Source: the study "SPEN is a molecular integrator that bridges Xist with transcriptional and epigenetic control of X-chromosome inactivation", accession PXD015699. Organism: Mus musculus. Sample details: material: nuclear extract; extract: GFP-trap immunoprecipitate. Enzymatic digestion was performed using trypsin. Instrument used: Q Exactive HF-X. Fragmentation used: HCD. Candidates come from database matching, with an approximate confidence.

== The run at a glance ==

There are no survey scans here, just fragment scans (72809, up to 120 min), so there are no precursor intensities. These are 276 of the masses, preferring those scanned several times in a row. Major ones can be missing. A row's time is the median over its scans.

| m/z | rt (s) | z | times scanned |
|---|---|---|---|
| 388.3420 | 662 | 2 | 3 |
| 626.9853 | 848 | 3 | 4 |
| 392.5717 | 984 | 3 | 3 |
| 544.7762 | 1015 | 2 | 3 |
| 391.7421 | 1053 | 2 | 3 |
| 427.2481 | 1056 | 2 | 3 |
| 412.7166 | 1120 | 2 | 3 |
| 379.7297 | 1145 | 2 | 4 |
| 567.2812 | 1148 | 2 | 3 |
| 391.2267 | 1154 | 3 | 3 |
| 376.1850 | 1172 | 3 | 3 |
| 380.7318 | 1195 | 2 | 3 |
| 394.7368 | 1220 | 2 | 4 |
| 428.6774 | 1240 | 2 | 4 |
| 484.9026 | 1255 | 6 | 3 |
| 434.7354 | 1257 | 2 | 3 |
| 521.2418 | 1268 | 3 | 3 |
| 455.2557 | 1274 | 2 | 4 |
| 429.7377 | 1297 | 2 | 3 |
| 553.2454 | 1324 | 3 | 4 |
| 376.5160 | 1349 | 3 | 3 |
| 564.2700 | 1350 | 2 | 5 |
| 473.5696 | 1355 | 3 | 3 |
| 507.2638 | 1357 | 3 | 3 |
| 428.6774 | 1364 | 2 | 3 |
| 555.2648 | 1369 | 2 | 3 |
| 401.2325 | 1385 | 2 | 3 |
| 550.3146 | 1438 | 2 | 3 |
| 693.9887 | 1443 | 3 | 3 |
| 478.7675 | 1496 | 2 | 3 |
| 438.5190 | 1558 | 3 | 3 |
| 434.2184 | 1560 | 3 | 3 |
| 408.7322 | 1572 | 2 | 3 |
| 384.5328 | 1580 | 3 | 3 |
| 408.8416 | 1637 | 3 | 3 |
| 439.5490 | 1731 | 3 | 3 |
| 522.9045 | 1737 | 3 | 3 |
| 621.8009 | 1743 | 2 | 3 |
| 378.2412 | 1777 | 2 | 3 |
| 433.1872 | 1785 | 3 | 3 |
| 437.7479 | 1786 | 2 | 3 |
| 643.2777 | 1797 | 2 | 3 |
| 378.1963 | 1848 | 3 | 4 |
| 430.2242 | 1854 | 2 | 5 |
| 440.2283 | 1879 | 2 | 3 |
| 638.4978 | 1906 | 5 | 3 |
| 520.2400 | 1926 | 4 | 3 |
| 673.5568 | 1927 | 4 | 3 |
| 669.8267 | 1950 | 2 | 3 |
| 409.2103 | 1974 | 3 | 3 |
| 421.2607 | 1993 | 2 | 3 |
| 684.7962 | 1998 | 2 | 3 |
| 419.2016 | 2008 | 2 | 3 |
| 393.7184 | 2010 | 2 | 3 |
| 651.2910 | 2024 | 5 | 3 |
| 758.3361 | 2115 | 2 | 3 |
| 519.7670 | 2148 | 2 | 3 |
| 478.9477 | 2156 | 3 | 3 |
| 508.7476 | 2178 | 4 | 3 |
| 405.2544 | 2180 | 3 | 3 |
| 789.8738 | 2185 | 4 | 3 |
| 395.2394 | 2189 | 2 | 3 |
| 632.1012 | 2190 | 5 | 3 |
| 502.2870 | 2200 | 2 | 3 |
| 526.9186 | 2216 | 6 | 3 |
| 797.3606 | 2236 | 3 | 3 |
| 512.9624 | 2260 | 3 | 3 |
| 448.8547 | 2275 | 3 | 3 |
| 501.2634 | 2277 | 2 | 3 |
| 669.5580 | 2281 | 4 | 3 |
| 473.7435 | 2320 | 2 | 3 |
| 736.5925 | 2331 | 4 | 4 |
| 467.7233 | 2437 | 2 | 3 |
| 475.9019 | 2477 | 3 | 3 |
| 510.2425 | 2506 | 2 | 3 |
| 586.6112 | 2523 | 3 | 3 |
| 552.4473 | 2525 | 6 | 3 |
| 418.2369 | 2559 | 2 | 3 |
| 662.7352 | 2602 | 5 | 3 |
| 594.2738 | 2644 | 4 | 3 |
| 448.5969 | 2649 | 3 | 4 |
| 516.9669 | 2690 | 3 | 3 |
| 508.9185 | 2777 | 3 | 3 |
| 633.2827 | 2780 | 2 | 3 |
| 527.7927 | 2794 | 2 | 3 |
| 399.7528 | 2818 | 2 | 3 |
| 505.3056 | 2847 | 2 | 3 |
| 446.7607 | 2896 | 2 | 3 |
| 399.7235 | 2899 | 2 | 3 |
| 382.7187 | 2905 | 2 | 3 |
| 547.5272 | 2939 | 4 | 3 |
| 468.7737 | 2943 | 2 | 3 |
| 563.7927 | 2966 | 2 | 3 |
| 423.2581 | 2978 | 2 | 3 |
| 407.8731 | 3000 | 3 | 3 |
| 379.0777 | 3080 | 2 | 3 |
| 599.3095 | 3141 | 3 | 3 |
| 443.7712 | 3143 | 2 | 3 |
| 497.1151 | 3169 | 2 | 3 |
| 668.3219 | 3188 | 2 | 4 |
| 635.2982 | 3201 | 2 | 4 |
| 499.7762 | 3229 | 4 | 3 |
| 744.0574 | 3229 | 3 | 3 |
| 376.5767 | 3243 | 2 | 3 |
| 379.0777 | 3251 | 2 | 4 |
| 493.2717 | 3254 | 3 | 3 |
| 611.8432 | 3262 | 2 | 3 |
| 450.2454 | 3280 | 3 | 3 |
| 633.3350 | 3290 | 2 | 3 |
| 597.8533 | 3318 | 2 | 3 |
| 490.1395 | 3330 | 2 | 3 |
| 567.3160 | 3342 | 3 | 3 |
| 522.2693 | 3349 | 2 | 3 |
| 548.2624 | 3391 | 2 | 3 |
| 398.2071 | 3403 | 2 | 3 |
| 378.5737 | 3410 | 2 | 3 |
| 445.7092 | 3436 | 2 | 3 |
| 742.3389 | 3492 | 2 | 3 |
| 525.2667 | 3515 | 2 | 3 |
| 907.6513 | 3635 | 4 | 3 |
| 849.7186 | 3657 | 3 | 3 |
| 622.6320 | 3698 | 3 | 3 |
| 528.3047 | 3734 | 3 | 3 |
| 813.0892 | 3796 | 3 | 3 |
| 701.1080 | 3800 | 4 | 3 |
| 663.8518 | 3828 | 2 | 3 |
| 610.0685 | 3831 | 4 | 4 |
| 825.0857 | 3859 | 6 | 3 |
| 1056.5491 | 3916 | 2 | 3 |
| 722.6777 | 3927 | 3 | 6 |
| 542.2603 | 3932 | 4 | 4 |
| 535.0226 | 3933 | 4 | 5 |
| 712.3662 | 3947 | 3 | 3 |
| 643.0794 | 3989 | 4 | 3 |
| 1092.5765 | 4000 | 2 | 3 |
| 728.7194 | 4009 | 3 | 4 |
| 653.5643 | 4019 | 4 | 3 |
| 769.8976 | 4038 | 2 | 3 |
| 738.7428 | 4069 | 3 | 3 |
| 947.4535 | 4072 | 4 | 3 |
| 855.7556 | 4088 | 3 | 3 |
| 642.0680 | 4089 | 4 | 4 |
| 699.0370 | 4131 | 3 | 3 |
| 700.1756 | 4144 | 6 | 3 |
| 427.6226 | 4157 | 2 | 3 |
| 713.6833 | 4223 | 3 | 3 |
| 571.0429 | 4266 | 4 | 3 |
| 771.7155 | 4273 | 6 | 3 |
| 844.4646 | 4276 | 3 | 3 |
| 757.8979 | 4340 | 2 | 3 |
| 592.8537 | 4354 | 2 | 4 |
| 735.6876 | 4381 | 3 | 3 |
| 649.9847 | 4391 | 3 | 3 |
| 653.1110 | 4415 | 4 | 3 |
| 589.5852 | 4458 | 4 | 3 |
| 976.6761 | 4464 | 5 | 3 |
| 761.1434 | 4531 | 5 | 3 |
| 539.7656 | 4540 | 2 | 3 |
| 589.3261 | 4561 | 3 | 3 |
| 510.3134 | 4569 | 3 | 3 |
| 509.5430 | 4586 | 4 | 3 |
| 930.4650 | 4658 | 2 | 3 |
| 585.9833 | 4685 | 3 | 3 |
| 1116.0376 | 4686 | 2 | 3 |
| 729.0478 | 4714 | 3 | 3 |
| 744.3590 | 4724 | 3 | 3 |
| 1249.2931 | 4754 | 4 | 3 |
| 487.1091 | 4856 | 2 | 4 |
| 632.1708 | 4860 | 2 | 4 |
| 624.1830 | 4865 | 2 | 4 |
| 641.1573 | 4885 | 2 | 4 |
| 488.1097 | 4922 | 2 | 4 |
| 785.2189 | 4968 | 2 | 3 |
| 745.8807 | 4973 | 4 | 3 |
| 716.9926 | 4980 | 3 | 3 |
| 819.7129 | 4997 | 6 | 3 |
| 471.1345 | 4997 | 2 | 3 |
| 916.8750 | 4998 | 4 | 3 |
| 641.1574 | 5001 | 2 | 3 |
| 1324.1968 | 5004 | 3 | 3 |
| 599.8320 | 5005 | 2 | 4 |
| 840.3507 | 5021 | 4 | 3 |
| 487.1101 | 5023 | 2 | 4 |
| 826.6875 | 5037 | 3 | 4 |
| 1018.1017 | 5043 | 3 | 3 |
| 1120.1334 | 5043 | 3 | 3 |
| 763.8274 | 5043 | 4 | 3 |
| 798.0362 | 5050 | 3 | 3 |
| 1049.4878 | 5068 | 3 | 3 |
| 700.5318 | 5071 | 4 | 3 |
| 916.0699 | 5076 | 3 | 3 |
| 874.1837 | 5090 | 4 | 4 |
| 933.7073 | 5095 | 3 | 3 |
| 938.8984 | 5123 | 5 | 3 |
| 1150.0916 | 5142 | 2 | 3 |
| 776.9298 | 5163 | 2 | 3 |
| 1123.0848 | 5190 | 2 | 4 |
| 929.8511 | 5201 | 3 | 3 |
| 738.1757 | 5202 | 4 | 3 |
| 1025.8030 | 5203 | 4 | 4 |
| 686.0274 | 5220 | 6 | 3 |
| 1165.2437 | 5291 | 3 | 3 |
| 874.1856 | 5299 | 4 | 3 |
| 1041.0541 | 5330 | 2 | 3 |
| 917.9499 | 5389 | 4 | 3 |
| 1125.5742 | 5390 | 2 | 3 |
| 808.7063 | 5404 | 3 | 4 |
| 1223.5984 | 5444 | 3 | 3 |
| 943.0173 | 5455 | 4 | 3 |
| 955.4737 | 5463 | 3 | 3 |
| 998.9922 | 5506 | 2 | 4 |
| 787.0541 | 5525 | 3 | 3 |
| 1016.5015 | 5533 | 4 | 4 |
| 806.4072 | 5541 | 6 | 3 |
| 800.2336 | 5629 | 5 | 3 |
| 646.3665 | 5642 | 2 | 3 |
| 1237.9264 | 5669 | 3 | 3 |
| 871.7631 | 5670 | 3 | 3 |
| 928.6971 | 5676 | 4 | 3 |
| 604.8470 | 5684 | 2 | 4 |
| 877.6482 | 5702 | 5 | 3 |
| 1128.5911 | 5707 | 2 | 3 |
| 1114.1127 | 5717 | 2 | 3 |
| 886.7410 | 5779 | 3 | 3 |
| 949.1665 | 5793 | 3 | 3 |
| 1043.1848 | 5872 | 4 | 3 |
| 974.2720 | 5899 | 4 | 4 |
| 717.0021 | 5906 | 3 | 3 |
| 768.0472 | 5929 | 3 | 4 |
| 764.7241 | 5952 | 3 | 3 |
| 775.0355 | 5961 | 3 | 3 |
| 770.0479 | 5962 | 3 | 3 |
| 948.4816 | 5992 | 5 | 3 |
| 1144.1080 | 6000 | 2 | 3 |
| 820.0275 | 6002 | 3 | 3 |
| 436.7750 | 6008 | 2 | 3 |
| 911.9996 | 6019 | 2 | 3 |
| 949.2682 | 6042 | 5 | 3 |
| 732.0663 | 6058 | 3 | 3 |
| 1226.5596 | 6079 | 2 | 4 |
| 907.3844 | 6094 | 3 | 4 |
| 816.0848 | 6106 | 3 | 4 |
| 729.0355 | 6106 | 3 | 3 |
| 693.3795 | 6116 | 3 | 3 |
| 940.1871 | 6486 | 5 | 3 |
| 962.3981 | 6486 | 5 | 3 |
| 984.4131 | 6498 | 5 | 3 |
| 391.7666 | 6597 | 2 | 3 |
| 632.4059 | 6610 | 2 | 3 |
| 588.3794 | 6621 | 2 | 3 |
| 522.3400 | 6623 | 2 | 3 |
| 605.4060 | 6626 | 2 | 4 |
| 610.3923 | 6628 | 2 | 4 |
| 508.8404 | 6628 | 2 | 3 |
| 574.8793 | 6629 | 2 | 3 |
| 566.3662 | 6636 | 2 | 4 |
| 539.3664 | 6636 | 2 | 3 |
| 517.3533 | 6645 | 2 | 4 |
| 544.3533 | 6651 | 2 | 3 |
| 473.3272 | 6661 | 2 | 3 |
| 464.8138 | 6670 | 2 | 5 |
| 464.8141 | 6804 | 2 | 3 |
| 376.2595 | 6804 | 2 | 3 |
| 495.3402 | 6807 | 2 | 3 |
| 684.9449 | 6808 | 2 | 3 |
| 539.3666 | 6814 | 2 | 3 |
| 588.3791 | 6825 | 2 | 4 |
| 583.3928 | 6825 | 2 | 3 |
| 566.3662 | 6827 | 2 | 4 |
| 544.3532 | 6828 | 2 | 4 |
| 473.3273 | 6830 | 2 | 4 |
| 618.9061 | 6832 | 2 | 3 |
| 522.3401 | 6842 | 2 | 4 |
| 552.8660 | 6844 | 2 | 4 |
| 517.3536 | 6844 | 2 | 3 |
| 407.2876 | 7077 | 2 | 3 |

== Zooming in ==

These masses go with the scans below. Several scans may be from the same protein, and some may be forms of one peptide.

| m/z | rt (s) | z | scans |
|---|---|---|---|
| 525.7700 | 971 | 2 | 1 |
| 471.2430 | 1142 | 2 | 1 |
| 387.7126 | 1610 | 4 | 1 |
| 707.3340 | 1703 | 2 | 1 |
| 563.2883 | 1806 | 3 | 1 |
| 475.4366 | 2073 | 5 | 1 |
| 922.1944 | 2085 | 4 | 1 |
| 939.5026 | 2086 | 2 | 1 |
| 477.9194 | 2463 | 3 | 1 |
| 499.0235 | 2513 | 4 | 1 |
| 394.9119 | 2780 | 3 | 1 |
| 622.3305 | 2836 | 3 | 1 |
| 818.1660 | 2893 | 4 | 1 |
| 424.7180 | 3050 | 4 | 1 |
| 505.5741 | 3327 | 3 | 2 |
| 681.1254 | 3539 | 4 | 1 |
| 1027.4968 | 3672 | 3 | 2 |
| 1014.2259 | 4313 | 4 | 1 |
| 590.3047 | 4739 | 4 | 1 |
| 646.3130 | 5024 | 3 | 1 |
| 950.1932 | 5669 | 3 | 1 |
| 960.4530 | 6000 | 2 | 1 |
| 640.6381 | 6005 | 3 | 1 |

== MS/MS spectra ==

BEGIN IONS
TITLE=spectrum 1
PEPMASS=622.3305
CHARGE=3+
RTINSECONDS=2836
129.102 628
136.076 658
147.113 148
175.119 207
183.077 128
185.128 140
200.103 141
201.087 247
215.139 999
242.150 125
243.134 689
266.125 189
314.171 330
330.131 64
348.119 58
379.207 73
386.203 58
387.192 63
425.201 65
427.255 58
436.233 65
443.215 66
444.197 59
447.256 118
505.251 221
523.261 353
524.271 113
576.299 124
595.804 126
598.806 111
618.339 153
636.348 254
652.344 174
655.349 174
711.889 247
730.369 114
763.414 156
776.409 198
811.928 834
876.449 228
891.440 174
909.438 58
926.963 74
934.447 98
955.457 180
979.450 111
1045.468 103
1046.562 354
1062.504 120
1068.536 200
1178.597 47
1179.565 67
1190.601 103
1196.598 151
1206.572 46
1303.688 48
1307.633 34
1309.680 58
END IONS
Possible peptides:
* LEAELLQIEERHQEK (very strong)
Fragment matches: 129.10 is y1-18 | 147.11 is y1 | 183.08 is internal EA-18 | 201.09 is internal EA | 215.14 is a2 | 242.15 is internal LQ | 243.13 is b2 | 314.17 is b3 | 330.13 is internal EAE | 386.20 is y3-18 | 387.19 is y3-17 | 425.20 is b4-18 | 427.26 is internal AELL | 443.22 is b4 | 523.26 is y4-18 | 598.81 is y9^2 | 655.35 is y10^2 | 711.89 is y11^2 | 776.41 is y12^2 | 811.93 is y13^2 | 876.45 is y14^2 | 955.46 is y7 | 1068.54 is y8 | 1178.60 is y9-18 | 1179.57 is y9-17 | 1196.60 is y9 | 1309.68 is y10
Looks chimeric with: HQLGSLADSYILKQETQEGKDK [z=4] - 266.13 is b2 | 379.21 is b3 | 436.23 is b4 | 447.26 is y4 | 576.30 is y5 | 636.35 is b6 | 909.44 is b9 | 934.45 is y8 | 1062.50 is y9 | 1190.60 is y10 | 1303.69 is y11

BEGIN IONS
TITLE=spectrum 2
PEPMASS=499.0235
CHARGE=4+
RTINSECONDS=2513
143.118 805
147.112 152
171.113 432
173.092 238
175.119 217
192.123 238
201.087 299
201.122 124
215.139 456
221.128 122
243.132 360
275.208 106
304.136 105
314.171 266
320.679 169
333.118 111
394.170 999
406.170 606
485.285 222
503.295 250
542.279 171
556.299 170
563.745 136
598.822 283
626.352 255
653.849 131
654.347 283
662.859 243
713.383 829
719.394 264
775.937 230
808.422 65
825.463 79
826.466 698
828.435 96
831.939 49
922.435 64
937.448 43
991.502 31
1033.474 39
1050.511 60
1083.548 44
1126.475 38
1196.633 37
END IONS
Relative to scan 1, the neutral mass is about 128.10 Da heavier. The peaks in common include scan 1's b2, b3 and y1. Moved by the same mass, divided by the ion's charge: scan 1's y7 to 1083.55 (y8 here), y8 to 1196.63 (y9 here), y10^2 to 719.39 (y11^2 here), y11^2 to 775.94 (y12^2 here).
Possible peptides:
* LEAELLQIEERHQEKK (very strong)
Fragment matches: 147.11 is y1 | 215.14 is a2 | 243.13 is b2 | 275.21 is y2 | 314.17 is b3 | 542.28 is y8^2 | 556.30 is b5 | 598.82 is y9^2 | 653.85 is b11-18^2 | 654.35 is b11-17^2 | 662.86 is b11^2 | 719.39 is y11^2 | 775.94 is y12^2 | 825.46 is y6 | 831.94 is y13-17^2 | 1083.55 is y8 | 1196.63 is y9

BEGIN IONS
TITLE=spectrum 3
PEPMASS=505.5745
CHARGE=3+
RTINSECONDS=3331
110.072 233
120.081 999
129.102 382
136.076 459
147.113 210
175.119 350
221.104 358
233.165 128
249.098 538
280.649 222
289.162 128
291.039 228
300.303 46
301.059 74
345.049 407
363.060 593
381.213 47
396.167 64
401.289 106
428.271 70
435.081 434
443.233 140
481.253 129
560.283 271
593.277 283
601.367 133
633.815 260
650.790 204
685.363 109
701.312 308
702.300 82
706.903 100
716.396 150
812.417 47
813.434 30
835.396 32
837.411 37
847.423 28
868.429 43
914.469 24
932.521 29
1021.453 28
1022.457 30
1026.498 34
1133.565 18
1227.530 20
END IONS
Possible peptides:
* [Gln->pyro-Glu]-QHFSFPLDDRNR (moderate)
* ITDFGEFMRENR (very weak)
The evidence is split between these peptides.
Fragment matches, taking the likeliest candidate: 110.07 is imm H | 120.08 is imm F | 175.12 is y1 | 221.10 is a2 | 249.10 is b2 | 280.65 is y4^2 | 289.16 is y2 | 396.17 is b3 | 443.23 is y7^2 | 633.82 is y10^2 | 868.43 is y7-17

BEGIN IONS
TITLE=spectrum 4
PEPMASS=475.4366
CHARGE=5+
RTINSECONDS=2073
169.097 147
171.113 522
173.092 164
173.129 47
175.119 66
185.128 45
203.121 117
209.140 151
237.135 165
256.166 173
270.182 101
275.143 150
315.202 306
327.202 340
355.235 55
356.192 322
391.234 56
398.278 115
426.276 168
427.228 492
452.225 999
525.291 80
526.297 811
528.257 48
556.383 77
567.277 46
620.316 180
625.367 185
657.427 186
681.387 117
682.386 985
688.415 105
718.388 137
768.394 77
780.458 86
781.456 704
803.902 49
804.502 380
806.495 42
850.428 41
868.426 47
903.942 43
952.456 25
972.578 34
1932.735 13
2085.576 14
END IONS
Possible peptides:
* AEPATPAEAAQSDRHSLLEHSR (strong)
Fragment matches: 173.09 is a2 | 175.12 is y1 | 528.26 is y4 | 567.28 is b6 | 620.32 is b7-18 | 768.39 is y13^2 | 803.90 is y14^2 | 868.43 is y15^2 | 903.94 is y16^2 | 952.46 is y17^2
Looks chimeric with: HVTNPAFTKLPAK [z=3] - 237.14 is b2 | 315.20 is y3 | 452.23 is b4 | 556.38 is y5 | 657.43 is y6 | 804.50 is y7

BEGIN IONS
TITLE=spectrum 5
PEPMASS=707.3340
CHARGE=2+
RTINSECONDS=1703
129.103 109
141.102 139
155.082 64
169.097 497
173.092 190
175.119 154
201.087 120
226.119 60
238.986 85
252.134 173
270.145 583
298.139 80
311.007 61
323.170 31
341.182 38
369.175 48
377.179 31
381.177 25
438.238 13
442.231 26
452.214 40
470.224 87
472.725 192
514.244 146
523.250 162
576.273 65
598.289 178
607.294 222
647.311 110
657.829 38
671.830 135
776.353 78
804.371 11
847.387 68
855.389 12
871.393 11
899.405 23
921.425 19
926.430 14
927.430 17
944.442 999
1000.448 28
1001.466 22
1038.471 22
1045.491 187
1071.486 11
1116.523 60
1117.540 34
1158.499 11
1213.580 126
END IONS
Possible peptides:
* AEPATPAEAAQSDR (very strong)
Fragment matches: 141.10 is internal PA-28 | 169.10 is internal PA | 173.09 is a2 | 175.12 is y1 | 201.09 is b2 | 270.15 is a3 | 298.14 is b3 | 341.18 is a4 | 369.18 is b4 | 377.18 is y3 | 438.24 is internal PATPA | 442.23 is a5 | 452.21 is b5-18 | 470.22 is b5 | 472.73 is y9^2 | 514.24 is y10-18^2 | 523.25 is y10^2 | 576.27 is y5 | 598.29 is y12-18^2 | 607.29 is y12^2 | 647.31 is y6 | 776.35 is y7 | 847.39 is y8 | 926.43 is y9-18 | 944.44 is y9 | 1045.49 is y10 | 1116.52 is y11 | 1213.58 is y12

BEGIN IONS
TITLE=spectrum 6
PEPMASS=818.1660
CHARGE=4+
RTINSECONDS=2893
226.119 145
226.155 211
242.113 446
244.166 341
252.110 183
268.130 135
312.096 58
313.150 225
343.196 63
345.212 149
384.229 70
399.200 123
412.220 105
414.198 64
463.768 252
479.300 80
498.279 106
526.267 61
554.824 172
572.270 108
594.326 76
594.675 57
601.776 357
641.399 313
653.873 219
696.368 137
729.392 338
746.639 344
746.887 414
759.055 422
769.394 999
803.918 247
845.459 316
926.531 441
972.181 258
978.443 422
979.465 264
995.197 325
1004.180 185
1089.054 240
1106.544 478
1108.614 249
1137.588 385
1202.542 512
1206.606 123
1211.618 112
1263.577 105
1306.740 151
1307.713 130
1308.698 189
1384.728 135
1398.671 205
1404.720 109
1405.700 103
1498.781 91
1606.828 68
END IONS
Possible peptides:
* ASTPSQVNGITGAKSPAPSNPTLS[Phospho]PSTPAKTPK (strong)
Fragment matches: 226.16 is y2-18 | 242.11 is b3-18 | 244.17 is y2 | 313.15 is internal PSQ | 343.20 is internal ITGA | 345.21 is y3 | 399.20 is internal QVNG | 412.22 is internal PSQV | 414.20 is internal TPSQ | 463.77 is y9^2 | 498.28 is y10-98^2 | 554.82 is y11-98^2 | 572.27 is b6 | 641.40 is y6 | 653.87 is y13-98^2 | 926.53 is y9 | 1004.18 is y30^3 | 1089.05 is b23^2 | 1206.61 is y11 | 1306.74 is y13-98 | 1404.72 is y13

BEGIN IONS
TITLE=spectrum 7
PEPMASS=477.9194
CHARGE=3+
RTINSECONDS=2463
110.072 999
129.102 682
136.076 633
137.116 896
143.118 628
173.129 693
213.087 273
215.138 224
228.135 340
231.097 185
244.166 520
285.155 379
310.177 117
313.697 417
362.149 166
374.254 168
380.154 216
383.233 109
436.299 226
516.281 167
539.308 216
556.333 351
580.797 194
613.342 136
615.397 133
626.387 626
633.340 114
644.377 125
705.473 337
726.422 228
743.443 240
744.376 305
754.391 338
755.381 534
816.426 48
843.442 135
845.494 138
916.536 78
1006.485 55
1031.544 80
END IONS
Possible peptides:
* TGLEDATEQIKAR (strong)
Fragment matches: 244.17 is a3 | 374.25 is y3 | 516.28 is y9^2 | 580.80 is y10^2 | 615.40 is y5 | 726.42 is y6-18 | 845.49 is y7 | 916.54 is y8 | 1031.54 is y9

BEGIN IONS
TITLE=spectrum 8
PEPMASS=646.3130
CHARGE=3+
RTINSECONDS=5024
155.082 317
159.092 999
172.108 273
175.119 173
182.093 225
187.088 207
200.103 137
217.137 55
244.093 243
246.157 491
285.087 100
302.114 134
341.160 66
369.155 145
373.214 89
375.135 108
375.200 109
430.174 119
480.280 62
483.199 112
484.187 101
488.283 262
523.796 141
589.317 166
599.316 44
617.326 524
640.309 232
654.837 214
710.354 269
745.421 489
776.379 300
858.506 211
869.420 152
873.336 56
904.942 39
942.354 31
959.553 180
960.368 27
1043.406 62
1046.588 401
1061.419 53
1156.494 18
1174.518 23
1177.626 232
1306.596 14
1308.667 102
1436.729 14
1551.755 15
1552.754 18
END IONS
Possible peptides:
* QAWDQMMSTLKELEAR (very strong)
Fragment matches: 159.09 is imm W | 172.11 is a2 | 175.12 is y1 | 182.09 is b2-18 | 200.10 is b2 | 244.09 is internal DQ | 246.16 is y2 | 302.11 is internal WD | 369.16 is b3-17 | 373.21 is y6^2 | 375.14 is internal DQM | 375.20 is y3 | 430.17 is internal WDQ | 480.28 is y8^2 | 483.20 is b4-18 | 484.19 is b4-17 | 488.28 is y4 | 523.80 is y9^2 | 589.32 is y10^2 | 599.32 is y5-18 | 617.33 is y5 | 640.31 is p-18^3 | 654.84 is y11^2 | 710.35 is y12-17^2 | 745.42 is y6 | 776.38 is y13^2 | 858.51 is y7 | 869.42 is y14^2 | 873.34 is b7-18 | 904.94 is y15^2 | 959.55 is y8 | 960.37 is b8-18 | 1046.59 is y9 | 1061.42 is b9-18 | 1177.63 is y10 | 1308.67 is y11 | 1436.73 is y12 | 1551.76 is y13 | 1552.75 is y13 iso1

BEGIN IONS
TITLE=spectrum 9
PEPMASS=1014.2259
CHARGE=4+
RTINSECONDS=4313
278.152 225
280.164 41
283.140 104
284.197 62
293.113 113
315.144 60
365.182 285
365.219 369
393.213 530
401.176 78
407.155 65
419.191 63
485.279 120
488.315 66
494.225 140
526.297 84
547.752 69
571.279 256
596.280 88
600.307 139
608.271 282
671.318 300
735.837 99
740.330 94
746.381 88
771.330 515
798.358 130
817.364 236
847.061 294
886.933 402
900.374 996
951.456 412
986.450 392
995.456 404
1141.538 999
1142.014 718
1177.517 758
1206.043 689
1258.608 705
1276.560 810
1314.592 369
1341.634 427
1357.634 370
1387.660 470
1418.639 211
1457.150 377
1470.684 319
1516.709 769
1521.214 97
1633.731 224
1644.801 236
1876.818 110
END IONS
Possible peptides:
* IIGGMWRDLTDEEKQEYLNEYEAEKIEYNESMK (very strong)
Fragment matches: 278.15 is y2 | 284.20 is b3 | 293.11 is internal EY | 365.18 is y3 | 407.16 is internal NEY | 494.23 is y4 | 571.28 is y9^2 | 608.27 is y5 | 671.32 is y11^2 | 735.84 is y12^2 | 771.33 is y6 | 817.36 is y13^2 | 886.93 is b15^2 | 900.37 is y7 | 951.46 is b16^2 | 986.45 is y16-18^2 | 995.46 is y16^2 | 1141.54 is y9 | 1258.61 is b11 | 1276.56 is y31^3 | 1341.63 is y11 | 1387.66 is b12 | 1457.15 is b24^2 | 1470.68 is y12 | 1516.71 is b13 | 1521.21 is b25^2 | 1633.73 is y13 | 1644.80 is b14 | 1876.82 is y15

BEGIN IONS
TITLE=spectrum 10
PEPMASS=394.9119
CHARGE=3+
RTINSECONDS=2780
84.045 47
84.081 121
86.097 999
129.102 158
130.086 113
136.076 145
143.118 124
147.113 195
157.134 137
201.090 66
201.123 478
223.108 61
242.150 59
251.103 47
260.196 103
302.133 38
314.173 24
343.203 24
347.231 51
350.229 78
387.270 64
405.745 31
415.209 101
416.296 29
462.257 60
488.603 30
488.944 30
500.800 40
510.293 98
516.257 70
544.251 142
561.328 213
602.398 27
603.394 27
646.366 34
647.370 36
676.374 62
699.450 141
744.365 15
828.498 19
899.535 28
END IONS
Possible peptides:
* LGLAEPSVLRK (very strong)
Fragment matches: 84.05 is imm E-18 | 84.08 is imm K-17 | 86.10 is imm L/I | 129.10 is y1-18 | 130.09 is y1-17 | 143.12 is a2 | 147.11 is y1 | 242.15 is internal GLA | 314.17 is internal LAE | 350.23 is y6^2 | 405.75 is y7-18^2 | 416.30 is y3 | 510.29 is b10-17^2 | 602.40 is y5 | 699.45 is y6 | 828.50 is y7 | 899.54 is y8

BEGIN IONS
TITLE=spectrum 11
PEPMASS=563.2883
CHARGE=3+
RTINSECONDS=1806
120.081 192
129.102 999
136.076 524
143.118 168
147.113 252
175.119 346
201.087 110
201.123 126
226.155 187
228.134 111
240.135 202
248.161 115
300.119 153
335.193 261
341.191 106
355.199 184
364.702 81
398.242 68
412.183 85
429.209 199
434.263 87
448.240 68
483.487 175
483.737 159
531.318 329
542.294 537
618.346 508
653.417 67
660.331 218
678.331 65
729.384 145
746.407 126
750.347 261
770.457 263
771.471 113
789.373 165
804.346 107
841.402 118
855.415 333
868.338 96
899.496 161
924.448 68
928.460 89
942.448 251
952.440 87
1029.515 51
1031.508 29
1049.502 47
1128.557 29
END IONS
Possible peptides:
* NAKDIPSDTQSPVSTK (very strong)
Fragment matches: 129.10 is y1-18 | 147.11 is y1 | 248.16 is y2 | 300.12 is internal PSD | 335.19 is y3 | 364.70 is y7-18^2 | 412.18 is b4-17 | 429.21 is b4 | 434.26 is y4 | 531.32 is y5 | 542.29 is b5 | 618.35 is y6 | 729.38 is y7-17 | 746.41 is y7 | 841.40 is b8 | 924.45 is b9-18 | 942.45 is b9 | 1031.51 is y10-18 | 1049.50 is y10 | 1128.56 is y11-18

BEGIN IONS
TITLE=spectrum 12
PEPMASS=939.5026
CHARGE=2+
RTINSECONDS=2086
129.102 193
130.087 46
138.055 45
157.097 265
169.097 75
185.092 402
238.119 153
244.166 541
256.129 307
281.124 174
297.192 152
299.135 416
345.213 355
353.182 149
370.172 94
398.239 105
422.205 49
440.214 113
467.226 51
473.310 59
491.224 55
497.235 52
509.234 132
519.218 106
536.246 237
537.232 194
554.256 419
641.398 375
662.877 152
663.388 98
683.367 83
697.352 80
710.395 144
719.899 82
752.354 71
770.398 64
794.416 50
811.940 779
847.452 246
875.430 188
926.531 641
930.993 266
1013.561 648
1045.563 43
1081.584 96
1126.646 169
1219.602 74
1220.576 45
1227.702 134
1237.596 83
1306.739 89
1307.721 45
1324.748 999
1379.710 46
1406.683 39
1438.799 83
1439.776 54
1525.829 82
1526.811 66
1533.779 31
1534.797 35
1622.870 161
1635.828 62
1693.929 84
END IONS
Relative to scan 6, the neutral mass is about 1391.64 Da lighter. Recurring here: that scan's y2, y3, y6 and y9.
Possible peptides:
* SPAPSNPTLSPSTPAKTPK (very strong)
Fragment matches: 129.10 is y1-18 | 130.09 is y1-17 | 157.10 is a2 | 169.10 is internal PA | 185.09 is b2 | 238.12 is b3-18 | 244.17 is y2 | 256.13 is b3 | 281.12 is internal PSN-18 | 297.19 is internal PAK | 299.14 is internal PSN | 345.21 is y3 | 353.18 is b4 | 370.17 is internal APSN | 398.24 is internal TPAK | 422.21 is b5-18 | 440.21 is b5 | 467.23 is internal PAPSN | 473.31 is y4 | 497.24 is internal PSNPT | 536.25 is b6-18 | 537.23 is b6-17 | 554.26 is b6 | 641.40 is y6 | 662.88 is y13^2 | 719.90 is y14^2 | 752.35 is b8 | 811.94 is y16^2 | 847.45 is y17^2 | 926.53 is y9 | 930.99 is p-17^2 | 1013.56 is y10 | 1126.65 is y11 | 1219.60 is b13-18 | 1220.58 is b13-17 | 1227.70 is y12 | 1237.60 is b13 | 1306.74 is y13-18 | 1307.72 is y13-17 | 1324.75 is y13 | 1438.80 is y14 | 1525.83 is y15 | 1533.78 is b16 | 1622.87 is y16

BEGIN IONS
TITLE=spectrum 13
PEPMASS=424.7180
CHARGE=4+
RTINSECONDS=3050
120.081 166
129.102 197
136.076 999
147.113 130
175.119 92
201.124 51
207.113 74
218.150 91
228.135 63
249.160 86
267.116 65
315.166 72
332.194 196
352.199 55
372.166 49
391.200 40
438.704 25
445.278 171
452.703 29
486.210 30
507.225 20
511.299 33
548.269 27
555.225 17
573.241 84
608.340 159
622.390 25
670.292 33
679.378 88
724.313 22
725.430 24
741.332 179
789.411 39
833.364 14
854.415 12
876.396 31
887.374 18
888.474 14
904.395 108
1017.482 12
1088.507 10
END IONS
Possible peptides:
* AYHNSPAYLAYINAK (very strong)
Fragment matches: 129.10 is y1-18 | 136.08 is imm Y | 147.11 is y1 | 201.12 is y2-17 | 207.11 is a2 | 218.15 is y2 | 228.14 is internal IN | 315.17 is y3-17 | 332.19 is y3 | 372.17 is b3 | 391.20 is internal YIN | 445.28 is y4 | 452.70 is b8^2 | 486.21 is b4 | 573.24 is b5 | 608.34 is y5 | 670.29 is b6 | 679.38 is y6 | 741.33 is b7 | 876.40 is a8 | 887.37 is b8-17 | 904.40 is b8 | 1017.48 is b9

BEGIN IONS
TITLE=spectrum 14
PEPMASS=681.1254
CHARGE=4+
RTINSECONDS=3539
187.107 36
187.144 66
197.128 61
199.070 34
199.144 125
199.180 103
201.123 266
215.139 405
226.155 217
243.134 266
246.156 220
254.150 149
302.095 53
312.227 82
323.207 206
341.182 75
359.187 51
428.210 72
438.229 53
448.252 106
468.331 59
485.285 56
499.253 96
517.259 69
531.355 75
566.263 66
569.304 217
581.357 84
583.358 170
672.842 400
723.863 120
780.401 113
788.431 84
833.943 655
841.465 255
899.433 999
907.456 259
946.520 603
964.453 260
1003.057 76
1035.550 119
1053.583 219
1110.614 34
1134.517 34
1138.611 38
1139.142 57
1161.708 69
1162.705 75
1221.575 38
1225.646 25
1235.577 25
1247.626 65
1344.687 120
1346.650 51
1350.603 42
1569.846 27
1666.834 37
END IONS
Possible peptides:
* VTASSGITIPKPPKPPDKPLMPYMR (very strong)
Fragment matches: 201.12 is b2 | 254.15 is b3-18 | 323.21 is internal PKP | 341.18 is b4-18 | 359.19 is b4 | 428.21 is b5-18 | 672.84 is y11^2 | 788.43 is y21^3 | 833.94 is y14^2 | 907.46 is y7 | 946.52 is y16^2 | 1003.06 is y17^2 | 1035.55 is y8 | 1053.58 is y18^2 | 1247.63 is y10 | 1344.69 is y11 | 1569.85 is y13

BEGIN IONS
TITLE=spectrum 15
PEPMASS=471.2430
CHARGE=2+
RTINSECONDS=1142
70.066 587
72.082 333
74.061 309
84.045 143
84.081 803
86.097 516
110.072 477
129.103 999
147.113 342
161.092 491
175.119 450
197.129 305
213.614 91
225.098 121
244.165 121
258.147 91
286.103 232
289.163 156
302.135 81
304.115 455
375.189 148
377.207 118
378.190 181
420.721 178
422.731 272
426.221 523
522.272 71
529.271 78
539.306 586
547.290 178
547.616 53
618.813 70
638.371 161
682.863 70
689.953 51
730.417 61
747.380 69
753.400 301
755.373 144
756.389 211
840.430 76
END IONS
Possible peptides:
* TSDVIHNR (very strong)
Fragment matches: 72.08 is imm V | 74.06 is a1 | 86.10 is imm L/I | 110.07 is imm H | 161.09 is a2 | 175.12 is y1 | 286.10 is b3-18 | 289.16 is y2 | 302.14 is internal SDV | 304.12 is b3 | 377.21 is y6^2 | 420.72 is y7^2 | 426.22 is y3 | 539.31 is y4 | 638.37 is y5 | 753.40 is y6 | 840.43 is y7

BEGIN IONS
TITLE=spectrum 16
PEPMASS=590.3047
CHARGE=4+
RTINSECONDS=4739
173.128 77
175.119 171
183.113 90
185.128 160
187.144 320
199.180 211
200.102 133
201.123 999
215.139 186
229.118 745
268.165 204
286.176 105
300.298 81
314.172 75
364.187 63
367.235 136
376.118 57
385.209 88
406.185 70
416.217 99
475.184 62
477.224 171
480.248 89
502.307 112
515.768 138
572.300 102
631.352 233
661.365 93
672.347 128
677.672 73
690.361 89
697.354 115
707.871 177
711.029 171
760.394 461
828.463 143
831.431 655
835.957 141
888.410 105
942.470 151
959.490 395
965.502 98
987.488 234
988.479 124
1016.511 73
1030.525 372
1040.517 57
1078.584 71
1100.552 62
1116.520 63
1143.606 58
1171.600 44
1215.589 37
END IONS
Possible peptides:
* VEVDMEKIAAEIAQAEEQARK (very strong)
Fragment matches: 185.13 is internal IA | 200.10 is internal AQ | 201.12 is a2 | 229.12 is b2 | 314.17 is internal AEI | 376.12 is internal DME | 385.21 is internal IAAE | 416.22 is y7^2 | 475.18 is internal EVDM | 480.25 is y8^2 | 502.31 is y4 | 515.77 is y9^2 | 572.30 is y10^2 | 631.35 is y5 | 672.35 is y12^2 | 677.67 is y18^3 | 707.87 is y13^2 | 760.39 is y6 | 828.46 is y15^2 | 831.43 is y7 | 942.47 is y8-17 | 959.49 is y8 | 1030.53 is y9 | 1143.61 is y10 | 1215.59 is b11

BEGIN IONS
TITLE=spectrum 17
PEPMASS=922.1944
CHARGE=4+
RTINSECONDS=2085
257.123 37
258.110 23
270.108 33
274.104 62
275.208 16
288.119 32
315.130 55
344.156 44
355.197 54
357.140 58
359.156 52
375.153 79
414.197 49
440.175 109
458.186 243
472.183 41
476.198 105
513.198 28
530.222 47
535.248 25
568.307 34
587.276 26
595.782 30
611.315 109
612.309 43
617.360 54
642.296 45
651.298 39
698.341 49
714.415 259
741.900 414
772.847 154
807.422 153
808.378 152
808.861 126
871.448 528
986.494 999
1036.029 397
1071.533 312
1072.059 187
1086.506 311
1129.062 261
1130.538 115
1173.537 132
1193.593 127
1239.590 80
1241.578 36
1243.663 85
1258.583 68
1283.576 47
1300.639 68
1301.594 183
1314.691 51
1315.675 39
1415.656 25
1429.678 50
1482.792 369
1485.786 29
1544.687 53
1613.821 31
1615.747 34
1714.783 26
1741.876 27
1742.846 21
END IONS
Possible peptides:
* SEGTTPEKNAASQQDAVTEGAMPAATGKDQPPSTGKK (very strong)
Fragment matches: 257.12 is internal QQ | 258.11 is internal EGA | 270.11 is internal EGT-18 | 274.10 is b3 | 275.21 is y2 | 288.12 is internal EGT | 315.13 is internal QDA | 344.16 is internal SQQ | 355.20 is internal PEK | 357.14 is b4-18 | 359.16 is internal TEGA | 375.15 is b4 | 414.20 is internal QDAV | 458.19 is b5-18 | 476.20 is b5 | 535.25 is b11-17^2 | 568.31 is internal PPSTGK | 587.28 is b12^2 | 611.32 is internal PEKNAA | 617.36 is y6 | 642.30 is b13-18^2 | 651.30 is b13^2 | 714.42 is y7 | 741.90 is y15^2 | 772.85 is b15^2 | 807.42 is y16^2 | 871.45 is y18^2 | 986.49 is y20^2 | 1036.03 is y21^2 | 1071.53 is y22^2 | 1086.51 is b11 | 1129.06 is y23^2 | 1173.54 is b12 | 1243.66 is y12 | 1283.58 is b13-18 | 1300.64 is y26^2 | 1301.59 is b13 | 1314.69 is y13 | 1482.79 is y15 | 1544.69 is b15 | 1613.82 is y16 | 1714.78 is b17 | 1741.88 is y18

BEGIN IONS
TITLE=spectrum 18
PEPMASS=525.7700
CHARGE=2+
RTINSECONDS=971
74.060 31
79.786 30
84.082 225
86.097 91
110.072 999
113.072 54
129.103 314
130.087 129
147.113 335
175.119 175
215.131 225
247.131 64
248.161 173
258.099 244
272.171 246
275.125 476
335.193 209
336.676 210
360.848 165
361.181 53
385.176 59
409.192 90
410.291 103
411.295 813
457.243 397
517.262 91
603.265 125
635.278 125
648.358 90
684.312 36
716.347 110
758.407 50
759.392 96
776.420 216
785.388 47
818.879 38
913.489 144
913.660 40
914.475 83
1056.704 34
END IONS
Possible peptides:
* HHQEALSTK (very strong)
Fragment matches: 74.06 is imm T | 84.08 is imm K-17 | 86.10 is imm L/I | 110.07 is imm H | 129.10 is y1-18 | 130.09 is y1-17 | 147.11 is y1 | 247.13 is a2 | 248.16 is y2 | 275.13 is b2 | 335.19 is y3 | 385.18 is b3-18 | 457.24 is y8^2 | 517.26 is p-17^2 | 603.27 is b5 | 648.36 is y6 | 716.35 is b6 | 758.41 is y7-18 | 759.39 is y7-17 | 776.42 is y7

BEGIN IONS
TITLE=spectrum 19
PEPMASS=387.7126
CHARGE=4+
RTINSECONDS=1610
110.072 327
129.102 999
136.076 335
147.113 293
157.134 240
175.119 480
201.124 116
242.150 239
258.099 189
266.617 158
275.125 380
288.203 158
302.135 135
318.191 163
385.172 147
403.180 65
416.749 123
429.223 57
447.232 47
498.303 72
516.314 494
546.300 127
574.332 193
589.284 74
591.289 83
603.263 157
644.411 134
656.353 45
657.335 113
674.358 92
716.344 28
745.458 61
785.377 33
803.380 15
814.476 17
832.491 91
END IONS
Relative to scan 18, the neutral mass is about 497.30 Da heavier. The peaks in common include scan 18's b2, b5 and b6. Moved by the same mass: scan 18's y1 to 644.41 (y5 here), y2 to 745.46 (y6 here), y3 to 832.49 (y7 here).
Possible peptides:
* HHQEALSTKEVIR (very strong)
Fragment matches: 110.07 is imm H | 175.12 is y1 | 201.12 is internal LS | 266.62 is b4^2 | 275.13 is b2 | 288.20 is y2 | 302.14 is b5^2 | 385.17 is b3-18 | 403.18 is b3 | 416.75 is y7^2 | 498.30 is y4-18 | 516.31 is y4 | 603.26 is b5 | 644.41 is y5 | 716.34 is b6 | 745.46 is y6 | 803.38 is b7 | 814.48 is y7-18 | 832.49 is y7

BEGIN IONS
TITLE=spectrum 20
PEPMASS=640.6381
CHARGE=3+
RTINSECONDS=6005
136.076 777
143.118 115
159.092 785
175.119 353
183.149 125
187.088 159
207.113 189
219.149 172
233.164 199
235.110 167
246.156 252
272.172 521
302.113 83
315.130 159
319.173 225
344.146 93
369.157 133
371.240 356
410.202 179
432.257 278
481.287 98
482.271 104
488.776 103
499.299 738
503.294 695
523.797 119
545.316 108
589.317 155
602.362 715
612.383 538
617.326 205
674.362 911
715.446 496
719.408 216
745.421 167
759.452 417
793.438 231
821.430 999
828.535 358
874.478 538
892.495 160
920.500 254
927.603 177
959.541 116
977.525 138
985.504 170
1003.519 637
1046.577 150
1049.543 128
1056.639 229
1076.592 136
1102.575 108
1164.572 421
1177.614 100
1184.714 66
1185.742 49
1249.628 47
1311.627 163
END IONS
Relative to scan 8, this peptide measures about 17.02 Da lighter. Shared peaks include scan 8's y2, y5, y6, y8, y9, y9^2, y10 and y10^2.
Possible peptides:
* [Gln->pyro-Glu]-QAWDQMMSTLKELEAR (very strong)
Fragment matches: 159.09 is imm W | 175.12 is y1 | 246.16 is y2 | 369.16 is b3 | 523.80 is y9^2 | 589.32 is y10^2 | 617.33 is y5 | 745.42 is y6 | 959.54 is y8 | 1046.58 is y9 | 1177.61 is y10
Looks chimeric with: QGELPLVKEVLLVALGSR [z=3] - 315.13 is b3 | 319.17 is y3 | 432.26 is y4 | 503.29 is y5 | 602.36 is y6 | 715.45 is y7 | 828.54 is y8 | 927.60 is y9 | 1056.64 is y10

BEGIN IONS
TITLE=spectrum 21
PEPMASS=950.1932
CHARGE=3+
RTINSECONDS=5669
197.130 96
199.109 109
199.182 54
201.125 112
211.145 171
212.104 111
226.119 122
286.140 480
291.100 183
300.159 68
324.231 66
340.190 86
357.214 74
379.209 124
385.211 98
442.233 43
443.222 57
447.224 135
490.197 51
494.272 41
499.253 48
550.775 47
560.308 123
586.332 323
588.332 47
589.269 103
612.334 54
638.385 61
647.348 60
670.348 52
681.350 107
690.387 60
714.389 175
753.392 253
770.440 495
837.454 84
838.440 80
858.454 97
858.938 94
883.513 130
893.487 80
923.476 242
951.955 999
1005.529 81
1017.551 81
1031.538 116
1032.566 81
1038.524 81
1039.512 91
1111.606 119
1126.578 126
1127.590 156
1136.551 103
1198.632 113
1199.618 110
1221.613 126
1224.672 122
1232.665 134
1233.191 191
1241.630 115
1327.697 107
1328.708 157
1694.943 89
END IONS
Possible peptides:
* GDLVGGLDIVKELKDNGELLPILKGEN (strong)
Fragment matches: 286.14 is b3 | 300.16 is internal GEL | 324.23 is internal LLP | 357.21 is a4 | 385.21 is b4 | 442.23 is b5 | 447.22 is y4 | 499.25 is b6 | 560.31 is y5 | 612.33 is b7 | 638.39 is internal PILKGE | 770.44 is y7 | 883.51 is y8 | 1031.54 is b20-17^2 | 1232.67 is y23^2

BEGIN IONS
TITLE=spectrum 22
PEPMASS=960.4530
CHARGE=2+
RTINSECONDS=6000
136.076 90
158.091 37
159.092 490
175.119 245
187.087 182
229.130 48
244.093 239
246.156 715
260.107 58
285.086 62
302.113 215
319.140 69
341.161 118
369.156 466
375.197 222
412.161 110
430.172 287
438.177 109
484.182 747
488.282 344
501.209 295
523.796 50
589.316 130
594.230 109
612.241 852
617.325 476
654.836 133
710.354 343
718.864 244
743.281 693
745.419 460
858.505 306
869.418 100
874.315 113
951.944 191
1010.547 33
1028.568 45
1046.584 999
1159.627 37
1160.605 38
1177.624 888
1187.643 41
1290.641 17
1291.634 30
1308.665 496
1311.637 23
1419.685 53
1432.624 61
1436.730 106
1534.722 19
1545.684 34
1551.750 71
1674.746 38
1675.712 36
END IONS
Same neutral mass as scan 20, at another charge and at about the same time. The peaks in common include that scan's y1, y2, y5, y6, y9, y9^2, y10 and y10^2.
Possible peptides:
* [Gln->pyro-Glu]-QAWDQMMSTLKELEAR (very strong)
Fragment matches: 158.09 is y1-17 | 159.09 is imm W | 175.12 is y1 | 229.13 is y2-17 | 244.09 is internal DQ | 246.16 is y2 | 260.11 is internal QM | 302.11 is internal WD | 341.16 is a3 | 369.16 is b3 | 375.20 is y3 | 430.17 is internal WDQ | 484.18 is b4 | 488.28 is y4 | 501.21 is internal AWDQ | 523.80 is y9^2 | 589.32 is y10^2 | 594.23 is b5-18 | 612.24 is b5 | 617.33 is y5 | 654.84 is y11^2 | 710.35 is y12-17^2 | 718.86 is y12^2 | 743.28 is b6 | 745.42 is y6 | 858.51 is y7 | 869.42 is y14^2 | 874.32 is b7 | 951.94 is p-17^2 | 1028.57 is y9-18 | 1046.58 is y9 | 1160.61 is y10-17 | 1177.62 is y10 | 1291.63 is y11-17 | 1308.67 is y11 | 1419.69 is y12-17 | 1432.62 is b12 | 1436.73 is y12 | 1534.72 is y13-17 | 1551.75 is y13 | 1674.75 is b14

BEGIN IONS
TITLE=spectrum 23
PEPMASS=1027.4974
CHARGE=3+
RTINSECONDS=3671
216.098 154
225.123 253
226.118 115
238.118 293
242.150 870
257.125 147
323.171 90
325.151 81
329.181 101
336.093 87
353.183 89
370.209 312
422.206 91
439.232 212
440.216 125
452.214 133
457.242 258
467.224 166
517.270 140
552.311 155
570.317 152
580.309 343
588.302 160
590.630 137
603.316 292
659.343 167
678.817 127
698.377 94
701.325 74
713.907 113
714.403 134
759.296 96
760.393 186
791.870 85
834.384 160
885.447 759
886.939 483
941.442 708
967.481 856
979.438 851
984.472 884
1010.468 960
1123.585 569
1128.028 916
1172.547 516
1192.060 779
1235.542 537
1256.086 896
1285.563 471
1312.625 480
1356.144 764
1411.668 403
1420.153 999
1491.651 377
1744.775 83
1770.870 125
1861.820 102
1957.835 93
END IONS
Possible peptides:
* LQQSLQQGNHSSGSNRLYDLYWQAMR (strong)
Fragment matches: 216.10 is internal QS | 225.12 is b2-17 | 242.15 is b2 | 257.13 is internal QQ | 329.18 is internal QSL | 353.18 is b3-17 | 370.21 is b3 | 439.23 is b4-18 | 440.22 is b4-17 | 457.24 is b4 | 552.31 is b5-18 | 570.32 is b5 | 698.38 is b6 | 886.94 is y14^2 | 967.48 is y7 | 1128.03 is y19^2 | 1192.06 is y20^2 | 1256.09 is y21^2 | 1312.63 is y22^2 | 1356.14 is y23^2 | 1411.67 is y24-17^2 | 1420.15 is y24^2

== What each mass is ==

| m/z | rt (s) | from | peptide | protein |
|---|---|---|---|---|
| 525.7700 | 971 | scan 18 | HHQEALSTK | Mybbp1a |
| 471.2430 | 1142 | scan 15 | TSDVIHNR | Pms1 |
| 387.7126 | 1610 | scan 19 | HHQEALSTKEVIR | Mybbp1a |
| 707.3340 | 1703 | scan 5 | AEPATPAEAAQSDR | Mybbp1a |
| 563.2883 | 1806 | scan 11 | NAKDIPSDTQSPVSTK | Mybbp1a |
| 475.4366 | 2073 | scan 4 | AEPATPAEAAQSDRHSLLEHSR | Mybbp1a |
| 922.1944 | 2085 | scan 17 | SEGTTPEKNAASQQDAVTEGAMPAATGKDQPPSTGKK | Mybbp1a |
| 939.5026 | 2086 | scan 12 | SPAPSNPTLSPSTPAKTPK | Mybbp1a |
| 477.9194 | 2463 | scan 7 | TGLEDATEQIKAR | Pms1 |
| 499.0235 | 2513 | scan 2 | LEAELLQIEERHQEKK | Smarce1 |
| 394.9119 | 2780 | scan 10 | LGLAEPSVLRK | Orc6 |
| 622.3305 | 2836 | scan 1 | LEAELLQIEERHQEK | Smarce1 |
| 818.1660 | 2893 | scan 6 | ASTPSQVNGITGAKSPAPSNPTLS[Phospho]PSTPAKTPK | Mybbp1a |
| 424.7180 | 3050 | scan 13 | AYHNSPAYLAYINAK | Smarce1 |
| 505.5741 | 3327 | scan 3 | [Gln->pyro-Glu]-QHFSFPLDDRNR (uncertain) | Mybbp1a, if the peptide is right |
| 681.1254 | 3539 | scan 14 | VTASSGITIPKPPKPPDKPLMPYMR | Smarce1 |
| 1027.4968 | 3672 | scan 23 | LQQSLQQGNHSSGSNRLYDLYWQAMR | Mybbp1a |
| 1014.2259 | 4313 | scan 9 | IIGGMWRDLTDEEKQEYLNEYEAEKIEYNESMK | Smarce1 |
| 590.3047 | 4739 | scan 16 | VEVDMEKIAAEIAQAEEQARK | Smarce1 |
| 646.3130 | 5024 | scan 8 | QAWDQMMSTLKELEAR | Mybbp1a |
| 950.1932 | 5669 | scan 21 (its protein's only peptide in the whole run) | GDLVGGLDIVKELKDNGELLPILKGEN | Glrx3 (rests on one peptide) |
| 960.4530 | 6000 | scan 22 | [Gln->pyro-Glu]-QAWDQMMSTLKELEAR | Mybbp1a |
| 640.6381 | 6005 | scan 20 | [Gln->pyro-Glu]-QAWDQMMSTLKELEAR | Mybbp1a |

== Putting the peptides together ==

- Scans 1, 2, 9, 13, 14 and 16: 6 peptides of SWI/SNF-related matrix-associated actin-dependent regulator of chromatin subfamily E member 1 (Smarce1, O54941). These scans cover residues 51-75, 99-146, 241-256 and 278-298 of its 411 residues.
- Scans 4, 5, 6, 8, 11, 12, 17, 18, 19, 20, 22 and 23: 10 peptides of Myb-binding protein 1A (Mybbp1a, Q7TPV4). These scans cover residues 10-31, 569-584, 1116-1141, 1154-1169, 1187-1223, 1230-1262 and 1289-1301 of its 1344 residues. Scan 3 may belong here too.
- Scans 7 and 15: 2 peptides of PMS1 homolog 1, mismatch repair system component (Pms1, Q8K119). These scans cover residues 536-543 and 583-595 of its 917 residues.